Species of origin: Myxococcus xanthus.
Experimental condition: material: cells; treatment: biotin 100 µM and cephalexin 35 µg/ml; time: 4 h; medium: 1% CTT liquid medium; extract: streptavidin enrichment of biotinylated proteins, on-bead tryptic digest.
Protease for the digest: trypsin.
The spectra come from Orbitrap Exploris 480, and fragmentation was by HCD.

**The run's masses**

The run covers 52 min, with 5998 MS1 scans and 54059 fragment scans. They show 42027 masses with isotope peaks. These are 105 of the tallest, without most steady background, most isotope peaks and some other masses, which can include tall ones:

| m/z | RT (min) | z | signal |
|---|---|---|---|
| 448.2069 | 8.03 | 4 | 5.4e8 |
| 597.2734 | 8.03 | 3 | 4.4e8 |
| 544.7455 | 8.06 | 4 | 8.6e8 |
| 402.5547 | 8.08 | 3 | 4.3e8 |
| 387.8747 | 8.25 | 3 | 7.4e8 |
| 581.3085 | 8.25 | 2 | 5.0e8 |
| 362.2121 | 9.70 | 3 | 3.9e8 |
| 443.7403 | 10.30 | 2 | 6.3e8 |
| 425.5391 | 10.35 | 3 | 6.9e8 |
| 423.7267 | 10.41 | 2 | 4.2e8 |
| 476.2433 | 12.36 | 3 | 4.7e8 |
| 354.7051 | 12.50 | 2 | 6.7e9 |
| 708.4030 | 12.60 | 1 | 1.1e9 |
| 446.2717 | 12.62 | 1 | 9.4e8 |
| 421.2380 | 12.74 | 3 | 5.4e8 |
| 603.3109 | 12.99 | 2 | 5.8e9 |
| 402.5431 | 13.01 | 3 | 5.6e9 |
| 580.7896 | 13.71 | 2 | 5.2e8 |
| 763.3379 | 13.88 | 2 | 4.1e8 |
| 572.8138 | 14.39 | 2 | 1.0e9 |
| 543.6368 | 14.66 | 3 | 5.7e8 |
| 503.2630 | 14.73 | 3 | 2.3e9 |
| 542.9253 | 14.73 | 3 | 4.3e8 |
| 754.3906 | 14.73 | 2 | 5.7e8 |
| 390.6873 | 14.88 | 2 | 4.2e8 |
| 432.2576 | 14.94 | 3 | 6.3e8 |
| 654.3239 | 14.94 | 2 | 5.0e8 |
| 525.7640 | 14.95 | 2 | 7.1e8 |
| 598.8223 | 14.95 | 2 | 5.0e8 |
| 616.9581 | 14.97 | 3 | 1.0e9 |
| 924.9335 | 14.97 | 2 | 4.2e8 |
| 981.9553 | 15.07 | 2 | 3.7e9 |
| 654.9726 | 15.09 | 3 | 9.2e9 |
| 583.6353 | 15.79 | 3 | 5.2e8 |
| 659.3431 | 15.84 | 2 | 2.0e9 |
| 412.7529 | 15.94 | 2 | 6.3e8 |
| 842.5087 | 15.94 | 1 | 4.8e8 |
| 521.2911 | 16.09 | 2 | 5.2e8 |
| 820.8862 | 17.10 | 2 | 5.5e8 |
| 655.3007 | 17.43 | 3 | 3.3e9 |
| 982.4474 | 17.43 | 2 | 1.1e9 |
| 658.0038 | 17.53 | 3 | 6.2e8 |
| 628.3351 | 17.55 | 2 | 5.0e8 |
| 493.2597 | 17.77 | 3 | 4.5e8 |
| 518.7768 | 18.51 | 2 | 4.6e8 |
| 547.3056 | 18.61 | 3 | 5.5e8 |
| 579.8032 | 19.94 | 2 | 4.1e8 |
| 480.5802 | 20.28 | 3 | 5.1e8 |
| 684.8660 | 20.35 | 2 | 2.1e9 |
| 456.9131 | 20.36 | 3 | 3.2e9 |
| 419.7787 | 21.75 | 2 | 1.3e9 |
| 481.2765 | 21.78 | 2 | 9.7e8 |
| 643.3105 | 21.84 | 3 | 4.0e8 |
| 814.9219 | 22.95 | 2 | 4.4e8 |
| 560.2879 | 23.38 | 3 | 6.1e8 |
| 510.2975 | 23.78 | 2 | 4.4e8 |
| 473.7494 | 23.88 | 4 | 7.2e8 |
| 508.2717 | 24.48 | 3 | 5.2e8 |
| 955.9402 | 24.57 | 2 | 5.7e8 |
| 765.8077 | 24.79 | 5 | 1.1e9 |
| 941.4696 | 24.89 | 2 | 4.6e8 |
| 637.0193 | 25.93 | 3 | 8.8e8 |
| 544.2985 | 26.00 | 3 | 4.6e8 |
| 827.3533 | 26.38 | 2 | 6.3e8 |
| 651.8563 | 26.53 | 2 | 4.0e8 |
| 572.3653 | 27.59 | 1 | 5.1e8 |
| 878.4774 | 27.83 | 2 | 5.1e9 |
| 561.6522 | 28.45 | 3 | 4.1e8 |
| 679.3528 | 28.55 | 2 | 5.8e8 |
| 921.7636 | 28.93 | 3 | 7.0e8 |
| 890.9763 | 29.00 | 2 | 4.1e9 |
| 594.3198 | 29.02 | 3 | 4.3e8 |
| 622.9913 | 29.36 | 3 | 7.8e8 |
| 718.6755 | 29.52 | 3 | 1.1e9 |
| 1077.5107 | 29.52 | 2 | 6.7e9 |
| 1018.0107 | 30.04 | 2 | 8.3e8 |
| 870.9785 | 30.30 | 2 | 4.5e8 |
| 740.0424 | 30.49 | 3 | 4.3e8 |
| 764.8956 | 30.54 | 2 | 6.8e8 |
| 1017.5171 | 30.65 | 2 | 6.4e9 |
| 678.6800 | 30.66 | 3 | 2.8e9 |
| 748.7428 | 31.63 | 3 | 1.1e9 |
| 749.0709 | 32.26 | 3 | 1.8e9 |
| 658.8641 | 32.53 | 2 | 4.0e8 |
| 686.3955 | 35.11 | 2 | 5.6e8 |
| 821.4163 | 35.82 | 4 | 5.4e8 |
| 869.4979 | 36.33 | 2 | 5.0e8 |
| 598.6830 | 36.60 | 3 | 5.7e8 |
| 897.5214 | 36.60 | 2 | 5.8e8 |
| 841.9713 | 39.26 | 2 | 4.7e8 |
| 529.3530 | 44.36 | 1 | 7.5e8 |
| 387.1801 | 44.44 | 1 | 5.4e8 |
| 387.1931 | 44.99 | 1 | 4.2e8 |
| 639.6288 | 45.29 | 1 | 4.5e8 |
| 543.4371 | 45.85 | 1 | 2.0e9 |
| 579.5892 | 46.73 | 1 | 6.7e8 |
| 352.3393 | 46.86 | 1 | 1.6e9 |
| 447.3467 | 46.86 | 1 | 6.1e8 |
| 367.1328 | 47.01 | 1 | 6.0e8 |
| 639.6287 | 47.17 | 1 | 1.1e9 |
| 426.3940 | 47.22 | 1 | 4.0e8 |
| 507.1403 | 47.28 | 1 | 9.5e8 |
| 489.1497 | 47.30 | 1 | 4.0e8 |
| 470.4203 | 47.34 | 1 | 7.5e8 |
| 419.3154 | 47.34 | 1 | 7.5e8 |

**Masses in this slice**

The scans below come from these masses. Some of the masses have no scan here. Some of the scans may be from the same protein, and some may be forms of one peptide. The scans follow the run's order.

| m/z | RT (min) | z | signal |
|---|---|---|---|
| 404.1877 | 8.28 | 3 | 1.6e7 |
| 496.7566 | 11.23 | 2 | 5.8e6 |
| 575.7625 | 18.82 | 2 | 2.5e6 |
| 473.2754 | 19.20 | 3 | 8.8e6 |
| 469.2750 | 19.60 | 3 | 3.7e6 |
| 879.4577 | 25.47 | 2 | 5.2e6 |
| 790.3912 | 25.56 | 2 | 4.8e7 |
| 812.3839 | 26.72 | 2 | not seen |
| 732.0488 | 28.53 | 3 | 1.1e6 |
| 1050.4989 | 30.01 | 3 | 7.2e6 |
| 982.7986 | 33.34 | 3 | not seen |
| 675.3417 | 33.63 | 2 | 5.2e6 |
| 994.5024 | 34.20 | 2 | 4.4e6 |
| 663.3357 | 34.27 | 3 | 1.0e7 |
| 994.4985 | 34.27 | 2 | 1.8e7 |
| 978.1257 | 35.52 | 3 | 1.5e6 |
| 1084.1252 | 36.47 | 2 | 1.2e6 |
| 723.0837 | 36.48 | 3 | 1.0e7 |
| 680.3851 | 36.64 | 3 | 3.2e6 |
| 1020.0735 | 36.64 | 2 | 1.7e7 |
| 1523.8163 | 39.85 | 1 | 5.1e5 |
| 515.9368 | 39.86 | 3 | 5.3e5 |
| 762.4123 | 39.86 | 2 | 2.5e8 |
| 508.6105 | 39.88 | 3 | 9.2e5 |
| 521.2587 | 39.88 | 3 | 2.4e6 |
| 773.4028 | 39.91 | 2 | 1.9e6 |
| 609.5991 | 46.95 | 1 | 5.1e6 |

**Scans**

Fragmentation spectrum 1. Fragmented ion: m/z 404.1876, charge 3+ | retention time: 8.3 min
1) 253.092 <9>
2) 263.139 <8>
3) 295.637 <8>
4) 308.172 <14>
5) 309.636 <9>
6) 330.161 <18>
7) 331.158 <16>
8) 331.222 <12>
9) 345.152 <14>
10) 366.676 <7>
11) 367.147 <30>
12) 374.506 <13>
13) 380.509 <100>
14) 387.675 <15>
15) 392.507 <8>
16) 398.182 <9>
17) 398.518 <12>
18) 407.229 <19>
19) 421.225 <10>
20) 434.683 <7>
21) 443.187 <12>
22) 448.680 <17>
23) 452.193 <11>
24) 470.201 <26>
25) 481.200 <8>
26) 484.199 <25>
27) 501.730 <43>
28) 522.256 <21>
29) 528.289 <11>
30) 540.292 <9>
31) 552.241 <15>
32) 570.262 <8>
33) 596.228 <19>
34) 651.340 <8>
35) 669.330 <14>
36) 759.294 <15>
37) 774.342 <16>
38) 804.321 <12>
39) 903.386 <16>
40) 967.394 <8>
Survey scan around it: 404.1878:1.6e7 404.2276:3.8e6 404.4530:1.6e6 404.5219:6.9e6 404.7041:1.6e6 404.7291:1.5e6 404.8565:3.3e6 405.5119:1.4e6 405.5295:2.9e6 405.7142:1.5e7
Interpreted peaks: internal-DH at 253.092; b3 at 308.172; y5++ at 330.161; b6++ at 345.152; y9+++ at 380.509; y6++ at 387.675; precursor-H2O+++ at 398.182; precursor-H2O+++ isotope at 398.518; y3 at 407.229; y7-H2O++ at 443.187; y7++ at 452.193; b8++ at 484.199; y8++ at 501.730; y4 at 522.256; b5 at 552.241; y9++ at 570.262; y6 at 774.342; b7 at 804.321; y7 at 903.386; b8 at 967.394
First choice: AHVEDHDYPK
Estimated probability: 0.99
Protein: Small ribosomal subunit protein uS17 (rpsQ, Q1D766)

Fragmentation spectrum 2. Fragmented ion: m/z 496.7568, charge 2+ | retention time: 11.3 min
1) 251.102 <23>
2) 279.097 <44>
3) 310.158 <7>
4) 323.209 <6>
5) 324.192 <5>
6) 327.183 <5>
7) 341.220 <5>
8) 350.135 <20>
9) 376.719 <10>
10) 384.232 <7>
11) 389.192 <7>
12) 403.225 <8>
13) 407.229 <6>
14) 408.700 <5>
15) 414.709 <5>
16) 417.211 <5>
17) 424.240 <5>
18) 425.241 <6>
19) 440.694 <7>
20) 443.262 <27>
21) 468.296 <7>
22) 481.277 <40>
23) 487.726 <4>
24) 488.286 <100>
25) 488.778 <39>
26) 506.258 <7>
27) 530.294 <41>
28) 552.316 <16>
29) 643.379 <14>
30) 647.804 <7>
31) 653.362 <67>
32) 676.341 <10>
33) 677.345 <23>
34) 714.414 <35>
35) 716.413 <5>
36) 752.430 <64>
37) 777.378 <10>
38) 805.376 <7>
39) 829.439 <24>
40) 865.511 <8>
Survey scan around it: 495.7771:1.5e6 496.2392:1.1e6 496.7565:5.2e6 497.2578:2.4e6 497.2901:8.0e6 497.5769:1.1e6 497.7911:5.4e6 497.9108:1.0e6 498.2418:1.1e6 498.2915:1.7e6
Interpreted peaks: a2 at 251.102; b2 at 279.097; b3 at 350.135; y4 at 443.262; y5 at 530.294; y6 at 643.379; y7 at 714.414; y8 at 829.439
First choice: YDAISPQAK
Estimated probability: 0.99
Protein: Immunity MXAN-0049 protein domain-containing protein (MXAN_0046, Q1DG94)

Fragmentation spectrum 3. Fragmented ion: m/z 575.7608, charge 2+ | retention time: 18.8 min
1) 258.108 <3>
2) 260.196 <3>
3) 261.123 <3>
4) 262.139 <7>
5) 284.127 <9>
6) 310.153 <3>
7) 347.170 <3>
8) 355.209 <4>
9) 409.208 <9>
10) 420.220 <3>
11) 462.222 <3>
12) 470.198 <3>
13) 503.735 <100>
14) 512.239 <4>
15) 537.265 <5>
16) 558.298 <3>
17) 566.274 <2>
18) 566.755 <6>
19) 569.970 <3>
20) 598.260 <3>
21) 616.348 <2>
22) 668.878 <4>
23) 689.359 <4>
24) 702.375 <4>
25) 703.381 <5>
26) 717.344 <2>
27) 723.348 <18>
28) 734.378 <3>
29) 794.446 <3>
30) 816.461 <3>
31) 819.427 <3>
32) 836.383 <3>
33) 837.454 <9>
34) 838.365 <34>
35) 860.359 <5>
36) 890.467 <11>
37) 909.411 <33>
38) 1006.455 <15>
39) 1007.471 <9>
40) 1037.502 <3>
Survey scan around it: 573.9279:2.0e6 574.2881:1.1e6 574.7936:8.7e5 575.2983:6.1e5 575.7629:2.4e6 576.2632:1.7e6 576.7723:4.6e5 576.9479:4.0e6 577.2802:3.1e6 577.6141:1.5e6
Interpreted peaks: y2 at 262.139; y3 at 409.208; y8++ at 503.735; y4 at 537.265; precursor-H2O++ at 566.755; internal-PADWQ at 598.260; y5 at 723.348; y6 at 838.365; y7 at 909.411; y8 at 1006.455
First choice: GSPADWQFDK
Estimated probability: 0.99
Protein: Immunity MXAN-0049 protein domain-containing protein (MXAN_0046, Q1DG94)

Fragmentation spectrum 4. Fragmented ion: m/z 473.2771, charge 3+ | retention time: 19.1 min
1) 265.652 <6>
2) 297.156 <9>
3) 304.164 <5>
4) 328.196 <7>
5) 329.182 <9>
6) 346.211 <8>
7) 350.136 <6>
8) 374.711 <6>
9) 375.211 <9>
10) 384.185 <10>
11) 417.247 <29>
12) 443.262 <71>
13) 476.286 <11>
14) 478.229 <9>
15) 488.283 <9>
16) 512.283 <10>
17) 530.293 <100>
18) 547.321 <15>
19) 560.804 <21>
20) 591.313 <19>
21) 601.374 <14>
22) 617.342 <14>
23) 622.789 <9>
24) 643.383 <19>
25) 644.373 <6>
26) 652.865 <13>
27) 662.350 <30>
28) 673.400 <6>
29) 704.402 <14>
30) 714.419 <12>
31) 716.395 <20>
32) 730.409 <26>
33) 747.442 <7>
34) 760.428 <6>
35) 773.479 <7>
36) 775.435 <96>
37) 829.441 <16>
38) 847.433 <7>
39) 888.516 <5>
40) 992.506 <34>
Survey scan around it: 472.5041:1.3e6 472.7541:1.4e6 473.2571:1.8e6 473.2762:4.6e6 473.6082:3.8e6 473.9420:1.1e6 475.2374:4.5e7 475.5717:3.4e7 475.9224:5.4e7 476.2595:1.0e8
Relative to scan 2, this peptide measures about 425.31 Da heavier. Recurring here: scan 2's y4, y5, y6, y7 and y8. Moved by the same mass: that scan's b2 to 704.402 (b6 here), b3 to 775.435 (b7 here).
Interpreted peaks: y5++ at 265.652; internal-PQA at 297.156; y3-H2O at 328.196; y3-NH3 at 329.182; y3 at 346.211; internal-YDA at 350.136; internal-SPQA at 384.185; y4 at 443.262; internal-ALKY at 476.286; internal-KYDA at 478.229; b9++ at 488.283; y5-H2O at 512.283; y5 at 530.293; y10++ at 560.804; y11++ at 617.342; y6 at 643.383; y12++ at 652.865; b6 at 704.402; y7 at 714.419; a7 at 747.442; b7 at 775.435; y8 at 829.441; b8 at 888.516; y9 at 992.506
First choice: LALKYDAISPQAK
Estimated probability: 0.90
Protein: Immunity MXAN-0049 protein domain-containing protein (MXAN_0046, Q1DG94)

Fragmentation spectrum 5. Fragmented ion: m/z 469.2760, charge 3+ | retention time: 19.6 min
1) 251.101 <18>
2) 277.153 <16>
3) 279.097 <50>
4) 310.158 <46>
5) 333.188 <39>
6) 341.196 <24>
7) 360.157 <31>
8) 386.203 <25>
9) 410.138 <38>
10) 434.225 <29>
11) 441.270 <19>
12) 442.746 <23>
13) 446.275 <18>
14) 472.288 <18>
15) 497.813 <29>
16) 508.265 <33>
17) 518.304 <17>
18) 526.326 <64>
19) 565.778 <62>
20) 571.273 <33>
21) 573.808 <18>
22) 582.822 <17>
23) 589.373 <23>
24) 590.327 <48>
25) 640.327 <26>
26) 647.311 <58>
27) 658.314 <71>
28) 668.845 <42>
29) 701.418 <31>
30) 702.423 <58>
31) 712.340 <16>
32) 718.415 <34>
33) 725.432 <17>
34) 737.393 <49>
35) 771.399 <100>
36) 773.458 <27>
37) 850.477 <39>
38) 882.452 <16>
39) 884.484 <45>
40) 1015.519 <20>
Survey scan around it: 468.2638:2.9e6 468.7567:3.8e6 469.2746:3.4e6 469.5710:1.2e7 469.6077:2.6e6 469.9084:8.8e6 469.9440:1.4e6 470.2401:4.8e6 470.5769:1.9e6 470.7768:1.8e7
Interpreted peaks: b4++ at 341.196; y8++ at 441.270; y4 at 472.288; y9++ at 497.813; b3-NH3 at 508.265; y10++ at 526.326; y7 at 725.432
First choice: K[Biotin]GIRPGVISPR
Estimated probability: 0.40
Protein: Methionine aminopeptidase (map, A0AAE6KVU6), if the peptide is right

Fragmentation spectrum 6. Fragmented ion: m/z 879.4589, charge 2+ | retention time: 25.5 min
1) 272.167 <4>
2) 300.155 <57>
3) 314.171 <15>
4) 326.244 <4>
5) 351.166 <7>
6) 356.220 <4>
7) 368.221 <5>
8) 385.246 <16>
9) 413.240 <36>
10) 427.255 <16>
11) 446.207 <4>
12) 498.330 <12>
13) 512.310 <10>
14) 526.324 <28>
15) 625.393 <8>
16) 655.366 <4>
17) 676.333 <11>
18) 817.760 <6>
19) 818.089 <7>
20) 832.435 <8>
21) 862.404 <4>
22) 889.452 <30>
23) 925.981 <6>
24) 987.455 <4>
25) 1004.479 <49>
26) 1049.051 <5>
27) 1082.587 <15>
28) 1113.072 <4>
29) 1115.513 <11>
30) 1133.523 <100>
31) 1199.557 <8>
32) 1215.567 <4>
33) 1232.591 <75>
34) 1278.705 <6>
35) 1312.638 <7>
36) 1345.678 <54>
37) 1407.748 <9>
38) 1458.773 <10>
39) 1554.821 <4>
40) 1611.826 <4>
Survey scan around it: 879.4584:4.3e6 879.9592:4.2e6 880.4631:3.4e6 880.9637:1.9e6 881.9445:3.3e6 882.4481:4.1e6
Interpreted peaks: b3 at 300.155; internal-EAL at 314.171; a4 at 385.246; b4 at 413.240; y5-H2O at 625.393; b11 at 1115.513; y12 at 1345.678; y13 at 1458.773; b15 at 1611.826
First choice: VEALAMAADGWPSRRK
Estimated probability: 0.90
Protein: Flagellar hook-length control protein FliK (BHS09_32260, A0AAE6G5E5)

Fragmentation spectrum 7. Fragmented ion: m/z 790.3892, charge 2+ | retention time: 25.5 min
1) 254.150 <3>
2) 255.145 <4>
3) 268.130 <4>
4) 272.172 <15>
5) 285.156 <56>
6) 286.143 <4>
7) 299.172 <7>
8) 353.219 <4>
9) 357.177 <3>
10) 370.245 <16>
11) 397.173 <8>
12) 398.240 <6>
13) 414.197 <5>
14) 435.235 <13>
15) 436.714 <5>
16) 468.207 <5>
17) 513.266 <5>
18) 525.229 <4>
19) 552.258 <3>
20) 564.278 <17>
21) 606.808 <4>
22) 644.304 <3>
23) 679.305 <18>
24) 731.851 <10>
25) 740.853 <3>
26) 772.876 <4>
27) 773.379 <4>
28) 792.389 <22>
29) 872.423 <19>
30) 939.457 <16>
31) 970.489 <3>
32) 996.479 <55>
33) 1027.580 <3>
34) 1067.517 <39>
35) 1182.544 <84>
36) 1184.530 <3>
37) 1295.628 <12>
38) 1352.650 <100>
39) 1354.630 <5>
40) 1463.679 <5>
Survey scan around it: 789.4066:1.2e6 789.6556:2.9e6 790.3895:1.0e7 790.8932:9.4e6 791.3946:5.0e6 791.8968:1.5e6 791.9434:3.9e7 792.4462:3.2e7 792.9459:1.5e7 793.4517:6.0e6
Interpreted peaks: y2-NH3 at 255.145; b3-NH3 at 268.130; y2 at 272.172; b3 at 285.156; internal-QGI at 299.172; internal-GIDA at 357.177; a4 at 370.245; b4 at 398.240; internal-QGID at 414.197; y3 at 435.235; b5 at 513.266; y4 at 564.278; y5 at 679.305; y13-H2O++ at 731.851; y13++ at 740.853; y6 at 792.389; y7 at 939.457; y8 at 996.479; y9 at 1067.517; y10 at 1182.544; y11 at 1295.628; y12 at 1352.650; y13-NH3 at 1463.679
First choice: VQGIDAGFIDEYPR
Estimated probability: 0.99
Protein: Immunity MXAN-0049 protein domain-containing protein (MXAN_0046, Q1DG94)

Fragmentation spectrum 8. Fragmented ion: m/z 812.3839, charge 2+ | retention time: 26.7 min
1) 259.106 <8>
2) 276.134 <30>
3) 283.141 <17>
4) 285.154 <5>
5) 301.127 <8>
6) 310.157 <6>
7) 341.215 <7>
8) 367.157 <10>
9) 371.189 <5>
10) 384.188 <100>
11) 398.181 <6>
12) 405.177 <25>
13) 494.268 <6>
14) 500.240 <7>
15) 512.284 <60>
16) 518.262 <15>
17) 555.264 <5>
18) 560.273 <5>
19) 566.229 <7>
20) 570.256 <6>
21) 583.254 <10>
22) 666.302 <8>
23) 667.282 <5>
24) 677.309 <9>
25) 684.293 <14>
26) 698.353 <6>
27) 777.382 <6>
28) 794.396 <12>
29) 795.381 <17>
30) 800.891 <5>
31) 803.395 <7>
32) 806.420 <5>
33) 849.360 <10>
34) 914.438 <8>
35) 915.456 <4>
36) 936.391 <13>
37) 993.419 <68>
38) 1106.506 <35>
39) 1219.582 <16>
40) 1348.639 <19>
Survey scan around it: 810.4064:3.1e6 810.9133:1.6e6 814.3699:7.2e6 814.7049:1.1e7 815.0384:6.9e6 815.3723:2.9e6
Interpreted peaks: b2-NH3 at 259.106; b2 at 276.134; internal-QEL at 371.189; b3 at 405.177; b4 at 518.262; y12-NH3++ at 666.302; y5 at 677.309; y7 at 849.360; y8 at 936.391; y9 at 993.419; y10 at 1106.506; y11 at 1219.582; y12 at 1348.639
First choice: FQELLGSGDQWGMR
Estimated probability: 0.99
Protein: Glucose-1-phosphate thymidylyltransferase (rfbA, Q1D3J4)

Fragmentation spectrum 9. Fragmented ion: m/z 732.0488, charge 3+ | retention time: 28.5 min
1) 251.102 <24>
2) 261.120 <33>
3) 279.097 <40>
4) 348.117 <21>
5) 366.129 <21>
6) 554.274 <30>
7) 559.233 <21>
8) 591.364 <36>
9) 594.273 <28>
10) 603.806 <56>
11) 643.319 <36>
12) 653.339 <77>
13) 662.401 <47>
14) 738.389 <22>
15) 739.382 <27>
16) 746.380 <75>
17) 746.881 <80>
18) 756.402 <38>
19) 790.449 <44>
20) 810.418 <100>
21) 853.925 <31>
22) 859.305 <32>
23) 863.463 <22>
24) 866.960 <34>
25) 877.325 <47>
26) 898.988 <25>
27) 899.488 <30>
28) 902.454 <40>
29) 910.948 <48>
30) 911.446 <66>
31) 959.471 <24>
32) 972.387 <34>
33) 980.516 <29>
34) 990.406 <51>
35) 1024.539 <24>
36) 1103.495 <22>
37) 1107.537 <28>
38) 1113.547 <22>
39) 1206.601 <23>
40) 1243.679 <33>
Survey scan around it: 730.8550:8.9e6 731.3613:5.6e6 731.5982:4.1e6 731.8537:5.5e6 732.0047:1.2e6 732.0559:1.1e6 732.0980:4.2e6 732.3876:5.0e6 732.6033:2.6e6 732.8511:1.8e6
Interpreted peaks: y5 at 591.364; y6 at 662.401; y7 at 790.449; y16++ at 863.463; y17++ at 898.988; y17++ isotope at 899.488; y18++ at 980.516; y12 at 1243.679
First choice: FSYAEQPKPDGLAQAFVIGR
Estimated probability: 0.90
Protein: Glucose-1-phosphate thymidylyltransferase (rfbA, Q1D3J4)

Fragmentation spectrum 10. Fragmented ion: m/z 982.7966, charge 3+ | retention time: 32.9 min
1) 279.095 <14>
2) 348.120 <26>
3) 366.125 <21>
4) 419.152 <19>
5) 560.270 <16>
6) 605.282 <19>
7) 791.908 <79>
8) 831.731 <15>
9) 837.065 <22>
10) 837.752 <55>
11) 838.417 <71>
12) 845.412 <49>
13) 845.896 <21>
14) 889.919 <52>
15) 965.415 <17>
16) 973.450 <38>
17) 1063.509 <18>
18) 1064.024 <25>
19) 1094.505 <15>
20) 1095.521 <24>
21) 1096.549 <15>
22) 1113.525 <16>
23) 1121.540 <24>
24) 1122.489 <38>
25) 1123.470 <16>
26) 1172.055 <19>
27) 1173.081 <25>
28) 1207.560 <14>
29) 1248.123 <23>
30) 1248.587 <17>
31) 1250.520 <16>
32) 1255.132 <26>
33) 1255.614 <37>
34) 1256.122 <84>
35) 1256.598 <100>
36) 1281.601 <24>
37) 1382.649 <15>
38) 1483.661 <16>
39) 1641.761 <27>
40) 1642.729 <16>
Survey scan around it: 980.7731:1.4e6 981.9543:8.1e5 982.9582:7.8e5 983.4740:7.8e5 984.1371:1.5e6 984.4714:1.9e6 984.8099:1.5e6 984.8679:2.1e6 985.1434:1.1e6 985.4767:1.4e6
Interpreted peaks: b12++ at 605.282; y10 at 1122.489; b24++ at 1248.587; y11 at 1250.520; y23++ at 1255.614; y23++ isotope at 1256.122
First choice: NHQGAVVGPDYAFLNLQGAEDAIDM[Oxidation]ER
Estimated probability: 0.55
Close rivals: VHVM[Oxidation]SHALHYGTSVFEGIRC[Carbamidomethyl]YDSHK, 0.10
Protein: Immunity MXAN-0049 protein domain-containing protein (MXAN_0046, Q1DG94), if the peptide is right

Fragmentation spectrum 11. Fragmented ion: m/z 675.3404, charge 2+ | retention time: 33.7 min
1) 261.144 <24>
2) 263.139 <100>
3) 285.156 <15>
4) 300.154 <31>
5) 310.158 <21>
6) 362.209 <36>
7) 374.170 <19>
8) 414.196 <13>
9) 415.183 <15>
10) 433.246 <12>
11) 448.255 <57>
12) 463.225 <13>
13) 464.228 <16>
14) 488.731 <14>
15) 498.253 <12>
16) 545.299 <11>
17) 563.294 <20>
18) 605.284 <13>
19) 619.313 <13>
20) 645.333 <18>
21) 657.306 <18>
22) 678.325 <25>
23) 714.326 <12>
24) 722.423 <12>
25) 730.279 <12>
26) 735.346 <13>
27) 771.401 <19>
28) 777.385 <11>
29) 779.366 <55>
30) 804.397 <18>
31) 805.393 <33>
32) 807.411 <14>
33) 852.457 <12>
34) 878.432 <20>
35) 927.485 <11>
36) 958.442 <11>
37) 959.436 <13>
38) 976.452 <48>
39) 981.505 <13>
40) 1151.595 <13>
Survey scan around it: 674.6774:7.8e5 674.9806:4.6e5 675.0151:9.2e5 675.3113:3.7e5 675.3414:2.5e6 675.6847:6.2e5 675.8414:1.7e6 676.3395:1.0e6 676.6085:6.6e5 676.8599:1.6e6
Interpreted peaks: y2 at 261.144; b2 at 263.139; internal-NGL at 285.156; internal-VAE at 300.154; b3 at 362.209; internal-NGLE at 414.196; b4 at 433.246; y5 at 545.299; b6 at 619.313; b7 at 805.393; b9-H2O at 958.442; b9-NH3 at 959.436; b9 at 976.452
First choice: VYVAEGWNGLEL
Estimated probability: 0.99
Protein: Immunity MXAN-0049 protein domain-containing protein (MXAN_0046, Q1DG94)

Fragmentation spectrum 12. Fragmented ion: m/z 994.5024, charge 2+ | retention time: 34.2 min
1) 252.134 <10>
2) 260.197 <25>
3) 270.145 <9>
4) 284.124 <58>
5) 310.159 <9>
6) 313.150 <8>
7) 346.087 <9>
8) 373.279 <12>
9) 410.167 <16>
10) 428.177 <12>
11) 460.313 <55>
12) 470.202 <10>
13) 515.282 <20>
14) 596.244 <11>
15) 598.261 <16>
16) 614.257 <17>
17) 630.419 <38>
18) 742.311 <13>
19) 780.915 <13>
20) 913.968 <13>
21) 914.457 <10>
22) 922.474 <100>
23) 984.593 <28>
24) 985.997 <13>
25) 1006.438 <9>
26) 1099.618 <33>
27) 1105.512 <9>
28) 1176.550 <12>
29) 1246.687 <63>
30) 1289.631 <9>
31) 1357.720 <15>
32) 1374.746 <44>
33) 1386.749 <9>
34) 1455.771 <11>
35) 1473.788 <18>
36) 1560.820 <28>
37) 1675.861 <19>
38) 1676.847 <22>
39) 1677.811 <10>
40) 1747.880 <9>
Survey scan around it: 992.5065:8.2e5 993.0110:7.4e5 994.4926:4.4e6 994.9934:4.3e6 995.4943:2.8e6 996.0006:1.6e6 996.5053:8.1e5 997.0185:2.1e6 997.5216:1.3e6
Relative to scan 3, this peptide measures about 837.48 Da heavier. Moved by the same mass: scan 3's y2 to 1099.618 (y8 here), y3 to 1246.687 (y9 here), y4 to 1374.746 (y10 here), y5 to 1560.820 (y11 here), y6 to 1675.861 (y12 here).
Interpreted peaks: y2 at 260.197; internal-PAD at 284.124; b4 at 313.150; y3 at 373.279; b5-H2O at 410.167; b5 at 428.177; y4 at 460.313; internal-PADW at 470.202; b6-H2O at 596.244; internal-PADWQ at 598.261; b6 at 614.257; y6 at 630.419; b7 at 742.311; y11++ at 780.915; y14-NH3++ at 913.968; y14++ at 922.474; y7 at 984.593; y8 at 1099.618; y9 at 1246.687; y10-NH3 at 1357.720; y10 at 1374.746; y11 at 1560.820; y12 at 1675.861
First choice: GSPADWQFDK[Biotin]GISLIK
Estimated probability: 0.90
Protein: Immunity MXAN-0049 protein domain-containing protein (MXAN_0046, Q1DG94)

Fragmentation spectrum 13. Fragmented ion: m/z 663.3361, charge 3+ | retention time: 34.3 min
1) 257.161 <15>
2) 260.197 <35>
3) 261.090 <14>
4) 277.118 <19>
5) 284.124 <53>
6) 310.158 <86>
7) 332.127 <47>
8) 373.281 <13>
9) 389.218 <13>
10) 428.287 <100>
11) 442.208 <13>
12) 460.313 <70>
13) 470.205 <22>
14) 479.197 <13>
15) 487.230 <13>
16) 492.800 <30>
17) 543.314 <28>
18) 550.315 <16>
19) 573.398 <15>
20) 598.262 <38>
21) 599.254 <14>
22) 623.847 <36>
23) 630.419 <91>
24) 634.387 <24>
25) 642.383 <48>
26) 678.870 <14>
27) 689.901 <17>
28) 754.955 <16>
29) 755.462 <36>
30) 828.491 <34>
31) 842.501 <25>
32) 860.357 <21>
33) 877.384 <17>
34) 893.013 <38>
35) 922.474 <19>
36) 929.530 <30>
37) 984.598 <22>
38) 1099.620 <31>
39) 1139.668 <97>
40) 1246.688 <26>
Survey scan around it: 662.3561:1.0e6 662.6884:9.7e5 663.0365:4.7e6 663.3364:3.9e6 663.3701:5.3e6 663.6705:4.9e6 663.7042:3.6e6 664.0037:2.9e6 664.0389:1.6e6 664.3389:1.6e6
The same neutral mass as scan 12, at another charge and at about the same time. The peaks in common include that scan's y2, y3, y4, y6, y7, y8, y9 and y14++.
Interpreted peaks: y2 at 260.197; internal-PAD at 284.124; y3 at 373.281; y4 at 460.313; internal-PADW at 470.205; y7++ at 492.800; y8++ at 550.315; y5 at 573.398; internal-PADWQ at 598.262; y9++ at 623.847; y6 at 630.419; y10-H2O++ at 678.870; y14++ at 922.474; y7 at 984.598; y8 at 1099.620; y9 at 1246.688
First choice: GSPADWQFDK[Biotin]GISLIK
Estimated probability: 0.90
Protein: Immunity MXAN-0049 protein domain-containing protein (MXAN_0046, Q1DG94)

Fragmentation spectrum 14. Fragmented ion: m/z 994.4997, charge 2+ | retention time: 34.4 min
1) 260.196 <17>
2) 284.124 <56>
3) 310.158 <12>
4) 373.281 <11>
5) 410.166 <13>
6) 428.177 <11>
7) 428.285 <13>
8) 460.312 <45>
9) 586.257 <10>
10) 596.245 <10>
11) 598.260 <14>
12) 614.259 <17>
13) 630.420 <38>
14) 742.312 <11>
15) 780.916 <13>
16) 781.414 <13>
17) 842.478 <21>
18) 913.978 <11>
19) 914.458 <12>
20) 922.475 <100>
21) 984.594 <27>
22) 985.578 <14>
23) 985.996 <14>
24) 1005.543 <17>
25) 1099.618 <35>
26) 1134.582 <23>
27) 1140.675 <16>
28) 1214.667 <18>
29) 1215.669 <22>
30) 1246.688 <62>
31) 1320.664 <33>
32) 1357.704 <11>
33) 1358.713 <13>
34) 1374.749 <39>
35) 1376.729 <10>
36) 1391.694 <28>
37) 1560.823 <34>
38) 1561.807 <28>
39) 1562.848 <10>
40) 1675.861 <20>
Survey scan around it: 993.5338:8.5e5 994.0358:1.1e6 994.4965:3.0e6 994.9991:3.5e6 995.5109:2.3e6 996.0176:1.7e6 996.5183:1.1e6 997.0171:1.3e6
Same neutral mass as scan 13, in a different charge state and at about the same time. Recurring here: that scan's y2, y3, y4, y6, y7, y8, y9 and y14++.
Interpreted peaks: y2 at 260.196; internal-PAD at 284.124; y3 at 373.281; b5-H2O at 410.166; b5 at 428.177; y4 at 460.312; a6 at 586.257; b6-H2O at 596.245; internal-PADWQ at 598.260; b6 at 614.259; y6 at 630.420; b7 at 742.312; y11++ at 780.916; y11++ isotope at 781.414; y14++ at 922.475; y7 at 984.594; precursor-NH3++ at 985.996; y8 at 1099.618; y9 at 1246.688; y10 at 1374.749; y11 at 1560.823; y12 at 1675.861
First choice: GSPADWQFDK[Biotin]GISLIK
Estimated probability: 0.90
Protein: Immunity MXAN-0049 protein domain-containing protein (MXAN_0046, Q1DG94)

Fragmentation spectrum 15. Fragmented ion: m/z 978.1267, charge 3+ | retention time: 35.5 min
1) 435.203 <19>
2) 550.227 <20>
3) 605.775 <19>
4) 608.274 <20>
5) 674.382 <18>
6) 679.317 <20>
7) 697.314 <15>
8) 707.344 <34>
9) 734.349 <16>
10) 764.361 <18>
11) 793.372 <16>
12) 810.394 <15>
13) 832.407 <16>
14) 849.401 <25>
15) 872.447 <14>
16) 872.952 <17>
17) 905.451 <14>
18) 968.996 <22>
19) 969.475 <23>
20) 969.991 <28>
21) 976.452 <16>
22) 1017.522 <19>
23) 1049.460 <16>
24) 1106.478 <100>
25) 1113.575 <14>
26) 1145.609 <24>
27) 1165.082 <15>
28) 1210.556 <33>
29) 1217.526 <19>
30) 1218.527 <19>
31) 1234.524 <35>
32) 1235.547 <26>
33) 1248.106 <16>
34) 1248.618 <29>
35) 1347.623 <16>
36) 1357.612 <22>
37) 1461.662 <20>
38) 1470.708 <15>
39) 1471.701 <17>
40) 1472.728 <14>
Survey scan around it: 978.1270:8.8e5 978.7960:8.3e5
Interpreted peaks: y3 at 435.203; y4 at 550.227; b12++ at 605.775; b6 at 608.274; b13++ at 679.317; b7 at 707.344; y6 at 734.349; b8 at 764.361; b16++ at 849.401; y17-H2O++ at 969.475; b10 at 976.452; y9 at 1049.460; y10 at 1106.478; b12 at 1210.556; y11-NH3 at 1217.526; y11-NH3 isotope at 1218.527; y11 at 1234.524; y12 at 1347.623; b13 at 1357.612; y13 at 1461.662; b14 at 1470.708; b14 isotope at 1471.701
First choice: DHQGAVVGPDYAFLNLQGAEDAIDMER at M+1
Estimated probability: 0.99
Protein: Immunity MXAN-0049 protein domain-containing protein (MXAN_0046, Q1DG94) (or a close relative)

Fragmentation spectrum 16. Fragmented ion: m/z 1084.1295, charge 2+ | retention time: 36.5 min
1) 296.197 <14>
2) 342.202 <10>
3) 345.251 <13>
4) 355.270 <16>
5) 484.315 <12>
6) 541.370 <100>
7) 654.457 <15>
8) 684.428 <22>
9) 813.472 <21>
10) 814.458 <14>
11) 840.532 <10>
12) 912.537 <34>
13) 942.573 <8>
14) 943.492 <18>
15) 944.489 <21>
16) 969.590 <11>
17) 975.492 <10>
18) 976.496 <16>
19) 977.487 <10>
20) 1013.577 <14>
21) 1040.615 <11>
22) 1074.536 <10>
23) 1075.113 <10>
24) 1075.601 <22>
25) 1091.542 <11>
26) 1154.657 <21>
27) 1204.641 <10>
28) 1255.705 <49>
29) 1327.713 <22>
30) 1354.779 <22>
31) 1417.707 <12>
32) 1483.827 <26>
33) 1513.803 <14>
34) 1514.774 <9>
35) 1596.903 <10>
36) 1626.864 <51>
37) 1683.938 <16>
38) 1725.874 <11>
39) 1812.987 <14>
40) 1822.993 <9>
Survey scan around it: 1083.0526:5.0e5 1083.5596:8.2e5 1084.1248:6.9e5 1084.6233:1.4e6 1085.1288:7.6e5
Interpreted peaks: internal-PVV at 296.197; internal-LEV at 342.202; y3 at 345.251; b3 at 355.270; b4 at 484.315; y5 at 541.370; y6 at 654.457; b6 at 684.428; b7 at 813.472; y7 at 840.532; b8 at 912.537; y8 at 969.590; b9 at 1013.577; y9 at 1040.615; precursor-H2O++ at 1075.113; precursor-NH3++ at 1075.601; y10 at 1154.657; y11 at 1255.705; b12 at 1327.713; y12 at 1354.779; y13 at 1483.827; b13 at 1513.803; y14 at 1596.903; b14 at 1626.864; y15 at 1683.938; y16 at 1812.987; b16 at 1822.993
First choice: KLIESLEVTNAEWLPVVVK
Estimated probability: 0.90
Protein: Immunity MXAN-0049 protein domain-containing protein (MXAN_0046, Q1DG94)

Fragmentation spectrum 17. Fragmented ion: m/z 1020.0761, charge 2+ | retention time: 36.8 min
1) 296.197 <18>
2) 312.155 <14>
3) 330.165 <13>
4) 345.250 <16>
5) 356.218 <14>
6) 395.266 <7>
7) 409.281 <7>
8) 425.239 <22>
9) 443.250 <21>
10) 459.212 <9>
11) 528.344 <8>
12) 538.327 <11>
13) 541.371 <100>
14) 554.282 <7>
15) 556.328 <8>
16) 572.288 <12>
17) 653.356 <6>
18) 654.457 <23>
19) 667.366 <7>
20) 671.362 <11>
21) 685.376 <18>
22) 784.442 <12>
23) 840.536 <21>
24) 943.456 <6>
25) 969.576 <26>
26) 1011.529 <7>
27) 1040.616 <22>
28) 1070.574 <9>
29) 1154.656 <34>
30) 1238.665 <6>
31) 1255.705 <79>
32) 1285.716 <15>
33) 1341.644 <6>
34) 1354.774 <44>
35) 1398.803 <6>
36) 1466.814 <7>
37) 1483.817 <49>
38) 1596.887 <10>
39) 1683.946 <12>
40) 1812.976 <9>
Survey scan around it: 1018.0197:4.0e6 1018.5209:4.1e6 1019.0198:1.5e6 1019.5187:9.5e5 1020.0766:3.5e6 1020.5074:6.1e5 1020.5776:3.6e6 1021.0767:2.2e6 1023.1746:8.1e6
Against scan 16, the neutral mass is about 128.11 Da lighter. The peaks in common include that scan's y9, y10, y11, y12, y13, y14, y15 and y16. Shifted by that mass: scan 16's b4 to 356.218 (b3 here), b7 to 685.376 (b6 here), b8 to 784.442 (b7 here).
Interpreted peaks: internal-PVV at 296.197; internal-IES-H2O at 312.155; internal-IES at 330.165; y3 at 345.250; b3 at 356.218; internal-PVVV at 395.266; internal-LPVV at 409.281; b4-H2O at 425.239; b4 at 443.250; internal-ESLE at 459.212; b5-H2O at 538.327; y5 at 541.371; y6 at 654.457; b6-H2O at 667.366; b6 at 685.376; b7 at 784.442; y7 at 840.536; y8 at 969.576; y9 at 1040.616; b10 at 1070.574; y10 at 1154.656; y11 at 1255.705; y12 at 1354.774; y13 at 1483.817; y14 at 1596.887; y15 at 1683.946; y16 at 1812.976
First choice: LIESLEVTNAEWLPVVVK
Estimated probability: 0.99
Protein: Immunity MXAN-0049 protein domain-containing protein (MXAN_0046, Q1DG94)

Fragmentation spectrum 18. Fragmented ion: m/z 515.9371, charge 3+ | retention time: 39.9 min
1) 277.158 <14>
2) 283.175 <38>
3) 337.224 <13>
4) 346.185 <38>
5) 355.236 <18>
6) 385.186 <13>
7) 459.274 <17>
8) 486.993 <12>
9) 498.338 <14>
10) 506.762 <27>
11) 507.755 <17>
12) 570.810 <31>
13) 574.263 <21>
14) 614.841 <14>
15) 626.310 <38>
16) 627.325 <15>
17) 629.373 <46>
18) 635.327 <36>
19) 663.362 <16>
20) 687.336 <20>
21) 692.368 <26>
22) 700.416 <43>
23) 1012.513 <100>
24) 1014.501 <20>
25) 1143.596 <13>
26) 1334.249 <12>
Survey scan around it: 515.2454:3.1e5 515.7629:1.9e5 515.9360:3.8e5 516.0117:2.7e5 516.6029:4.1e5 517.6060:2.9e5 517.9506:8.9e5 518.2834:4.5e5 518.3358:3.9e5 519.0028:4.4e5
Interpreted peaks: b2 at 277.158; y10++ at 570.810; y11++ at 635.327; b11++ at 663.362; y9 at 1012.513
First choice: YLEKPDLLFLAMA with a sodium ion in place of a proton (+21.982 Da); the site is not settled
Estimated probability: 0.40
Protein: Dihydrolipoamide acetyltransferase component of pyruvate dehydrogenase complex (Q9X6X2), if the peptide is right

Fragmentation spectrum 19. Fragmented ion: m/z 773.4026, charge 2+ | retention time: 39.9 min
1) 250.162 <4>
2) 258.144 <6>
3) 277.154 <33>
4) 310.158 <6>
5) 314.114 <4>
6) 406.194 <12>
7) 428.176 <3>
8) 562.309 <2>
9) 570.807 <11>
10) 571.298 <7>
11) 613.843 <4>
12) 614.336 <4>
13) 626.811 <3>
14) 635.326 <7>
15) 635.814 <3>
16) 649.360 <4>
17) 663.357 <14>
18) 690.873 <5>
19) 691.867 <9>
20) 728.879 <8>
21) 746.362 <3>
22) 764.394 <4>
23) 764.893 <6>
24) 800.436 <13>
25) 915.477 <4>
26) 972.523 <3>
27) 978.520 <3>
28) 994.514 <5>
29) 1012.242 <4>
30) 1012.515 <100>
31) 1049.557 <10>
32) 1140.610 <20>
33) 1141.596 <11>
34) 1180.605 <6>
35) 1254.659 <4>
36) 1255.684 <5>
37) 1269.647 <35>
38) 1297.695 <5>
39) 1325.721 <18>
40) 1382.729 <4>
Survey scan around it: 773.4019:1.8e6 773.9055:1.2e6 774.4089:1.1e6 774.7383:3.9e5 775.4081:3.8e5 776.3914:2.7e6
Interpreted peaks: none made
First choice: unassigned

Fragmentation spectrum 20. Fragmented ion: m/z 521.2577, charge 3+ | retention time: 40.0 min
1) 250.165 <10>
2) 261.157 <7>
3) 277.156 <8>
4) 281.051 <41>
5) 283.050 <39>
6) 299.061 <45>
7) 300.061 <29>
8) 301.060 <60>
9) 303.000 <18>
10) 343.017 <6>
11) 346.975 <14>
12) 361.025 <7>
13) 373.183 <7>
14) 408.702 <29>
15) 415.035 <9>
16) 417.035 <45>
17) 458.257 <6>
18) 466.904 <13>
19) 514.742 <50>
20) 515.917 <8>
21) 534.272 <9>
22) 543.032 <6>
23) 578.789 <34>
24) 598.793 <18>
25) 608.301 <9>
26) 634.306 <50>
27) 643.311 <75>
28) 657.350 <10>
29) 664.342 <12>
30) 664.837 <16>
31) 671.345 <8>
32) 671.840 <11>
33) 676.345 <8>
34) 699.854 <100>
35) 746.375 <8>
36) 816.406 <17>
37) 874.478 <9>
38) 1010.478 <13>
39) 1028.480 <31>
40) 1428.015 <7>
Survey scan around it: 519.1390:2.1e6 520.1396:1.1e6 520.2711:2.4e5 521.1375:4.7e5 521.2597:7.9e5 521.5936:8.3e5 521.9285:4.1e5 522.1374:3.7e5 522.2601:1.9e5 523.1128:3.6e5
Interpreted peaks: none made
First choice: none found

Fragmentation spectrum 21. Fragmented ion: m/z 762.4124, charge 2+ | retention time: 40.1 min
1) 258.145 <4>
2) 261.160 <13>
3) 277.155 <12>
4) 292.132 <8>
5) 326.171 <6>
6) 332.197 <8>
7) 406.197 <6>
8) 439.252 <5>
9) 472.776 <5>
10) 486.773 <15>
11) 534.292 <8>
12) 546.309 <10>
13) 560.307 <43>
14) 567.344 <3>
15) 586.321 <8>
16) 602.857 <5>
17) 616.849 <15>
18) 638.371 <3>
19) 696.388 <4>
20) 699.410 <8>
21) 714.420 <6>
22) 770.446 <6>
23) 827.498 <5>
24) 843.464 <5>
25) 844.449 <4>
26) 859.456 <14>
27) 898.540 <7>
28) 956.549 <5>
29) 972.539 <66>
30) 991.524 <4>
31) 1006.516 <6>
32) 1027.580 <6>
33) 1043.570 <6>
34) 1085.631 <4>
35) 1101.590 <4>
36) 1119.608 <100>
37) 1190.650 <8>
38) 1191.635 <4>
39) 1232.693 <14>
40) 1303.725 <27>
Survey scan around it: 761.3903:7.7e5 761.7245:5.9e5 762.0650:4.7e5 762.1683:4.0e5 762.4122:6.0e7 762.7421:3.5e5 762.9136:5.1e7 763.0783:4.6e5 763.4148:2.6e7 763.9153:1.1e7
Interpreted peaks: internal-EK at 258.145; internal-LF at 261.160; b2 at 277.155; y3 at 292.132; internal-PDL at 326.171; internal-FLA at 332.197; b3 at 406.197; internal-PDLL at 439.252; b8++ at 486.773; b4 at 534.292; b9++ at 560.307; internal-PDLLF at 586.321; b10++ at 616.849; internal-PDLLFL at 699.410; b7 at 859.456; b8 at 972.539; b9-H2O at 1101.590; b9 at 1119.608; b10 at 1232.693; b11 at 1303.725
First choice: YLEKPDLLFLAMA
Estimated probability: 0.99
Protein: Dihydrolipoamide acetyltransferase component of pyruvate dehydrogenase complex (Q9X6X2)

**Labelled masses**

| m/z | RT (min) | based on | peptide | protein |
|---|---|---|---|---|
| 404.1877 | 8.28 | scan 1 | AHVEDHDYPK | rpsQ |
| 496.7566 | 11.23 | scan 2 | YDAISPQAK | Immunity MXAN-0049 protein domain-containing protein (Q1DG94) |
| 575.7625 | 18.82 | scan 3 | GSPADWQFDK | Immunity MXAN-0049 protein domain-containing protein (Q1DG94) |
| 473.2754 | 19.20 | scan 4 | LALKYDAISPQAK | Immunity MXAN-0049 protein domain-containing protein (Q1DG94) |
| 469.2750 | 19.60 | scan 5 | K[Biotin]GIRPGVISPR (only a guess) | map, if the peptide is right |
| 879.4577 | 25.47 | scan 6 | VEALAMAADGWPSRRK | Flagellar hook-length control protein FliK (A0AAE6G5E5) |
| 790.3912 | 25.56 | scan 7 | VQGIDAGFIDEYPR | Immunity MXAN-0049 protein domain-containing protein (Q1DG94) |
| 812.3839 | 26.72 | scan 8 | FQELLGSGDQWGMR | rfbA |
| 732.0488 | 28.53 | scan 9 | FSYAEQPKPDGLAQAFVIGR | rfbA |
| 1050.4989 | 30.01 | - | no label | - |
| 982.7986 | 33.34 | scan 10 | NHQGAVVGPDYAFLNLQGAEDAIDM[Oxidation]ER (uncertain) | Immunity MXAN-0049 protein domain-containing protein (Q1DG94), if the peptide is right |
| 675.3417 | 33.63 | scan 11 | VYVAEGWNGLEL | Immunity MXAN-0049 protein domain-containing protein (Q1DG94) |
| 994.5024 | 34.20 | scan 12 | GSPADWQFDK[Biotin]GISLIK | Immunity MXAN-0049 protein domain-containing protein (Q1DG94) |
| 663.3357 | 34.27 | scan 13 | GSPADWQFDK[Biotin]GISLIK | Immunity MXAN-0049 protein domain-containing protein (Q1DG94) |
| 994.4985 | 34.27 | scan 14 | GSPADWQFDK[Biotin]GISLIK | Immunity MXAN-0049 protein domain-containing protein (Q1DG94) |
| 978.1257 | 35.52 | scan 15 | DHQGAVVGPDYAFLNLQGAEDAIDMER at M+1 | Immunity MXAN-0049 protein domain-containing protein (Q1DG94) (or a close relative) |
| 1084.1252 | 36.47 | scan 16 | KLIESLEVTNAEWLPVVVK | Immunity MXAN-0049 protein domain-containing protein (Q1DG94) |
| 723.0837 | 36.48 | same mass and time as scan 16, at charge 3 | KLIESLEVTNAEWLPVVVK | Immunity MXAN-0049 protein domain-containing protein (Q1DG94) |
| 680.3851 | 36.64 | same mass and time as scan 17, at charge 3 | LIESLEVTNAEWLPVVVK | Immunity MXAN-0049 protein domain-containing protein (Q1DG94) |
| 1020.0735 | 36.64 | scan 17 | LIESLEVTNAEWLPVVVK | Immunity MXAN-0049 protein domain-containing protein (Q1DG94) |
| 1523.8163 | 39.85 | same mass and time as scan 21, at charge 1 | YLEKPDLLFLAMA | Dihydrolipoamide acetyltransferase component of pyruvate dehydrogenase complex (Q9X6X2) |
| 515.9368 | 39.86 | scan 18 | YLEKPDLLFLAMA + a sodium ion in place of a proton (+21.982 Da) (site open) (only a guess) | Dihydrolipoamide acetyltransferase component of pyruvate dehydrogenase complex (Q9X6X2), if the peptide is right |
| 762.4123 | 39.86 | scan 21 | YLEKPDLLFLAMA | Dihydrolipoamide acetyltransferase component of pyruvate dehydrogenase complex (Q9X6X2) |
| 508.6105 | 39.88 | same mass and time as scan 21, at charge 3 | YLEKPDLLFLAMA | Dihydrolipoamide acetyltransferase component of pyruvate dehydrogenase complex (Q9X6X2) |
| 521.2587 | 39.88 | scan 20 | no label | - |
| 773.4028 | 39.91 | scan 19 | no label | - |
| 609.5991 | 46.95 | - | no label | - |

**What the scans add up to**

- Scans 2, 3, 4, 7, 11, 12, 13, 14, 15, 16 and 17: 9 peptides of Immunity MXAN-0049 protein domain-containing protein (MXAN_0046, Q1DG94). These scans cover residues 26-55, 94-139, 158-170 and 201-212 of its 212 residues. 1 of the peptides could also come from a close relative. Scan 10 may belong here too.
- Scans 8 and 9: 2 peptides of Glucose-1-phosphate thymidylyltransferase (rfbA, Q1D3J4). These scans cover residues 63-96 of its 295 residues.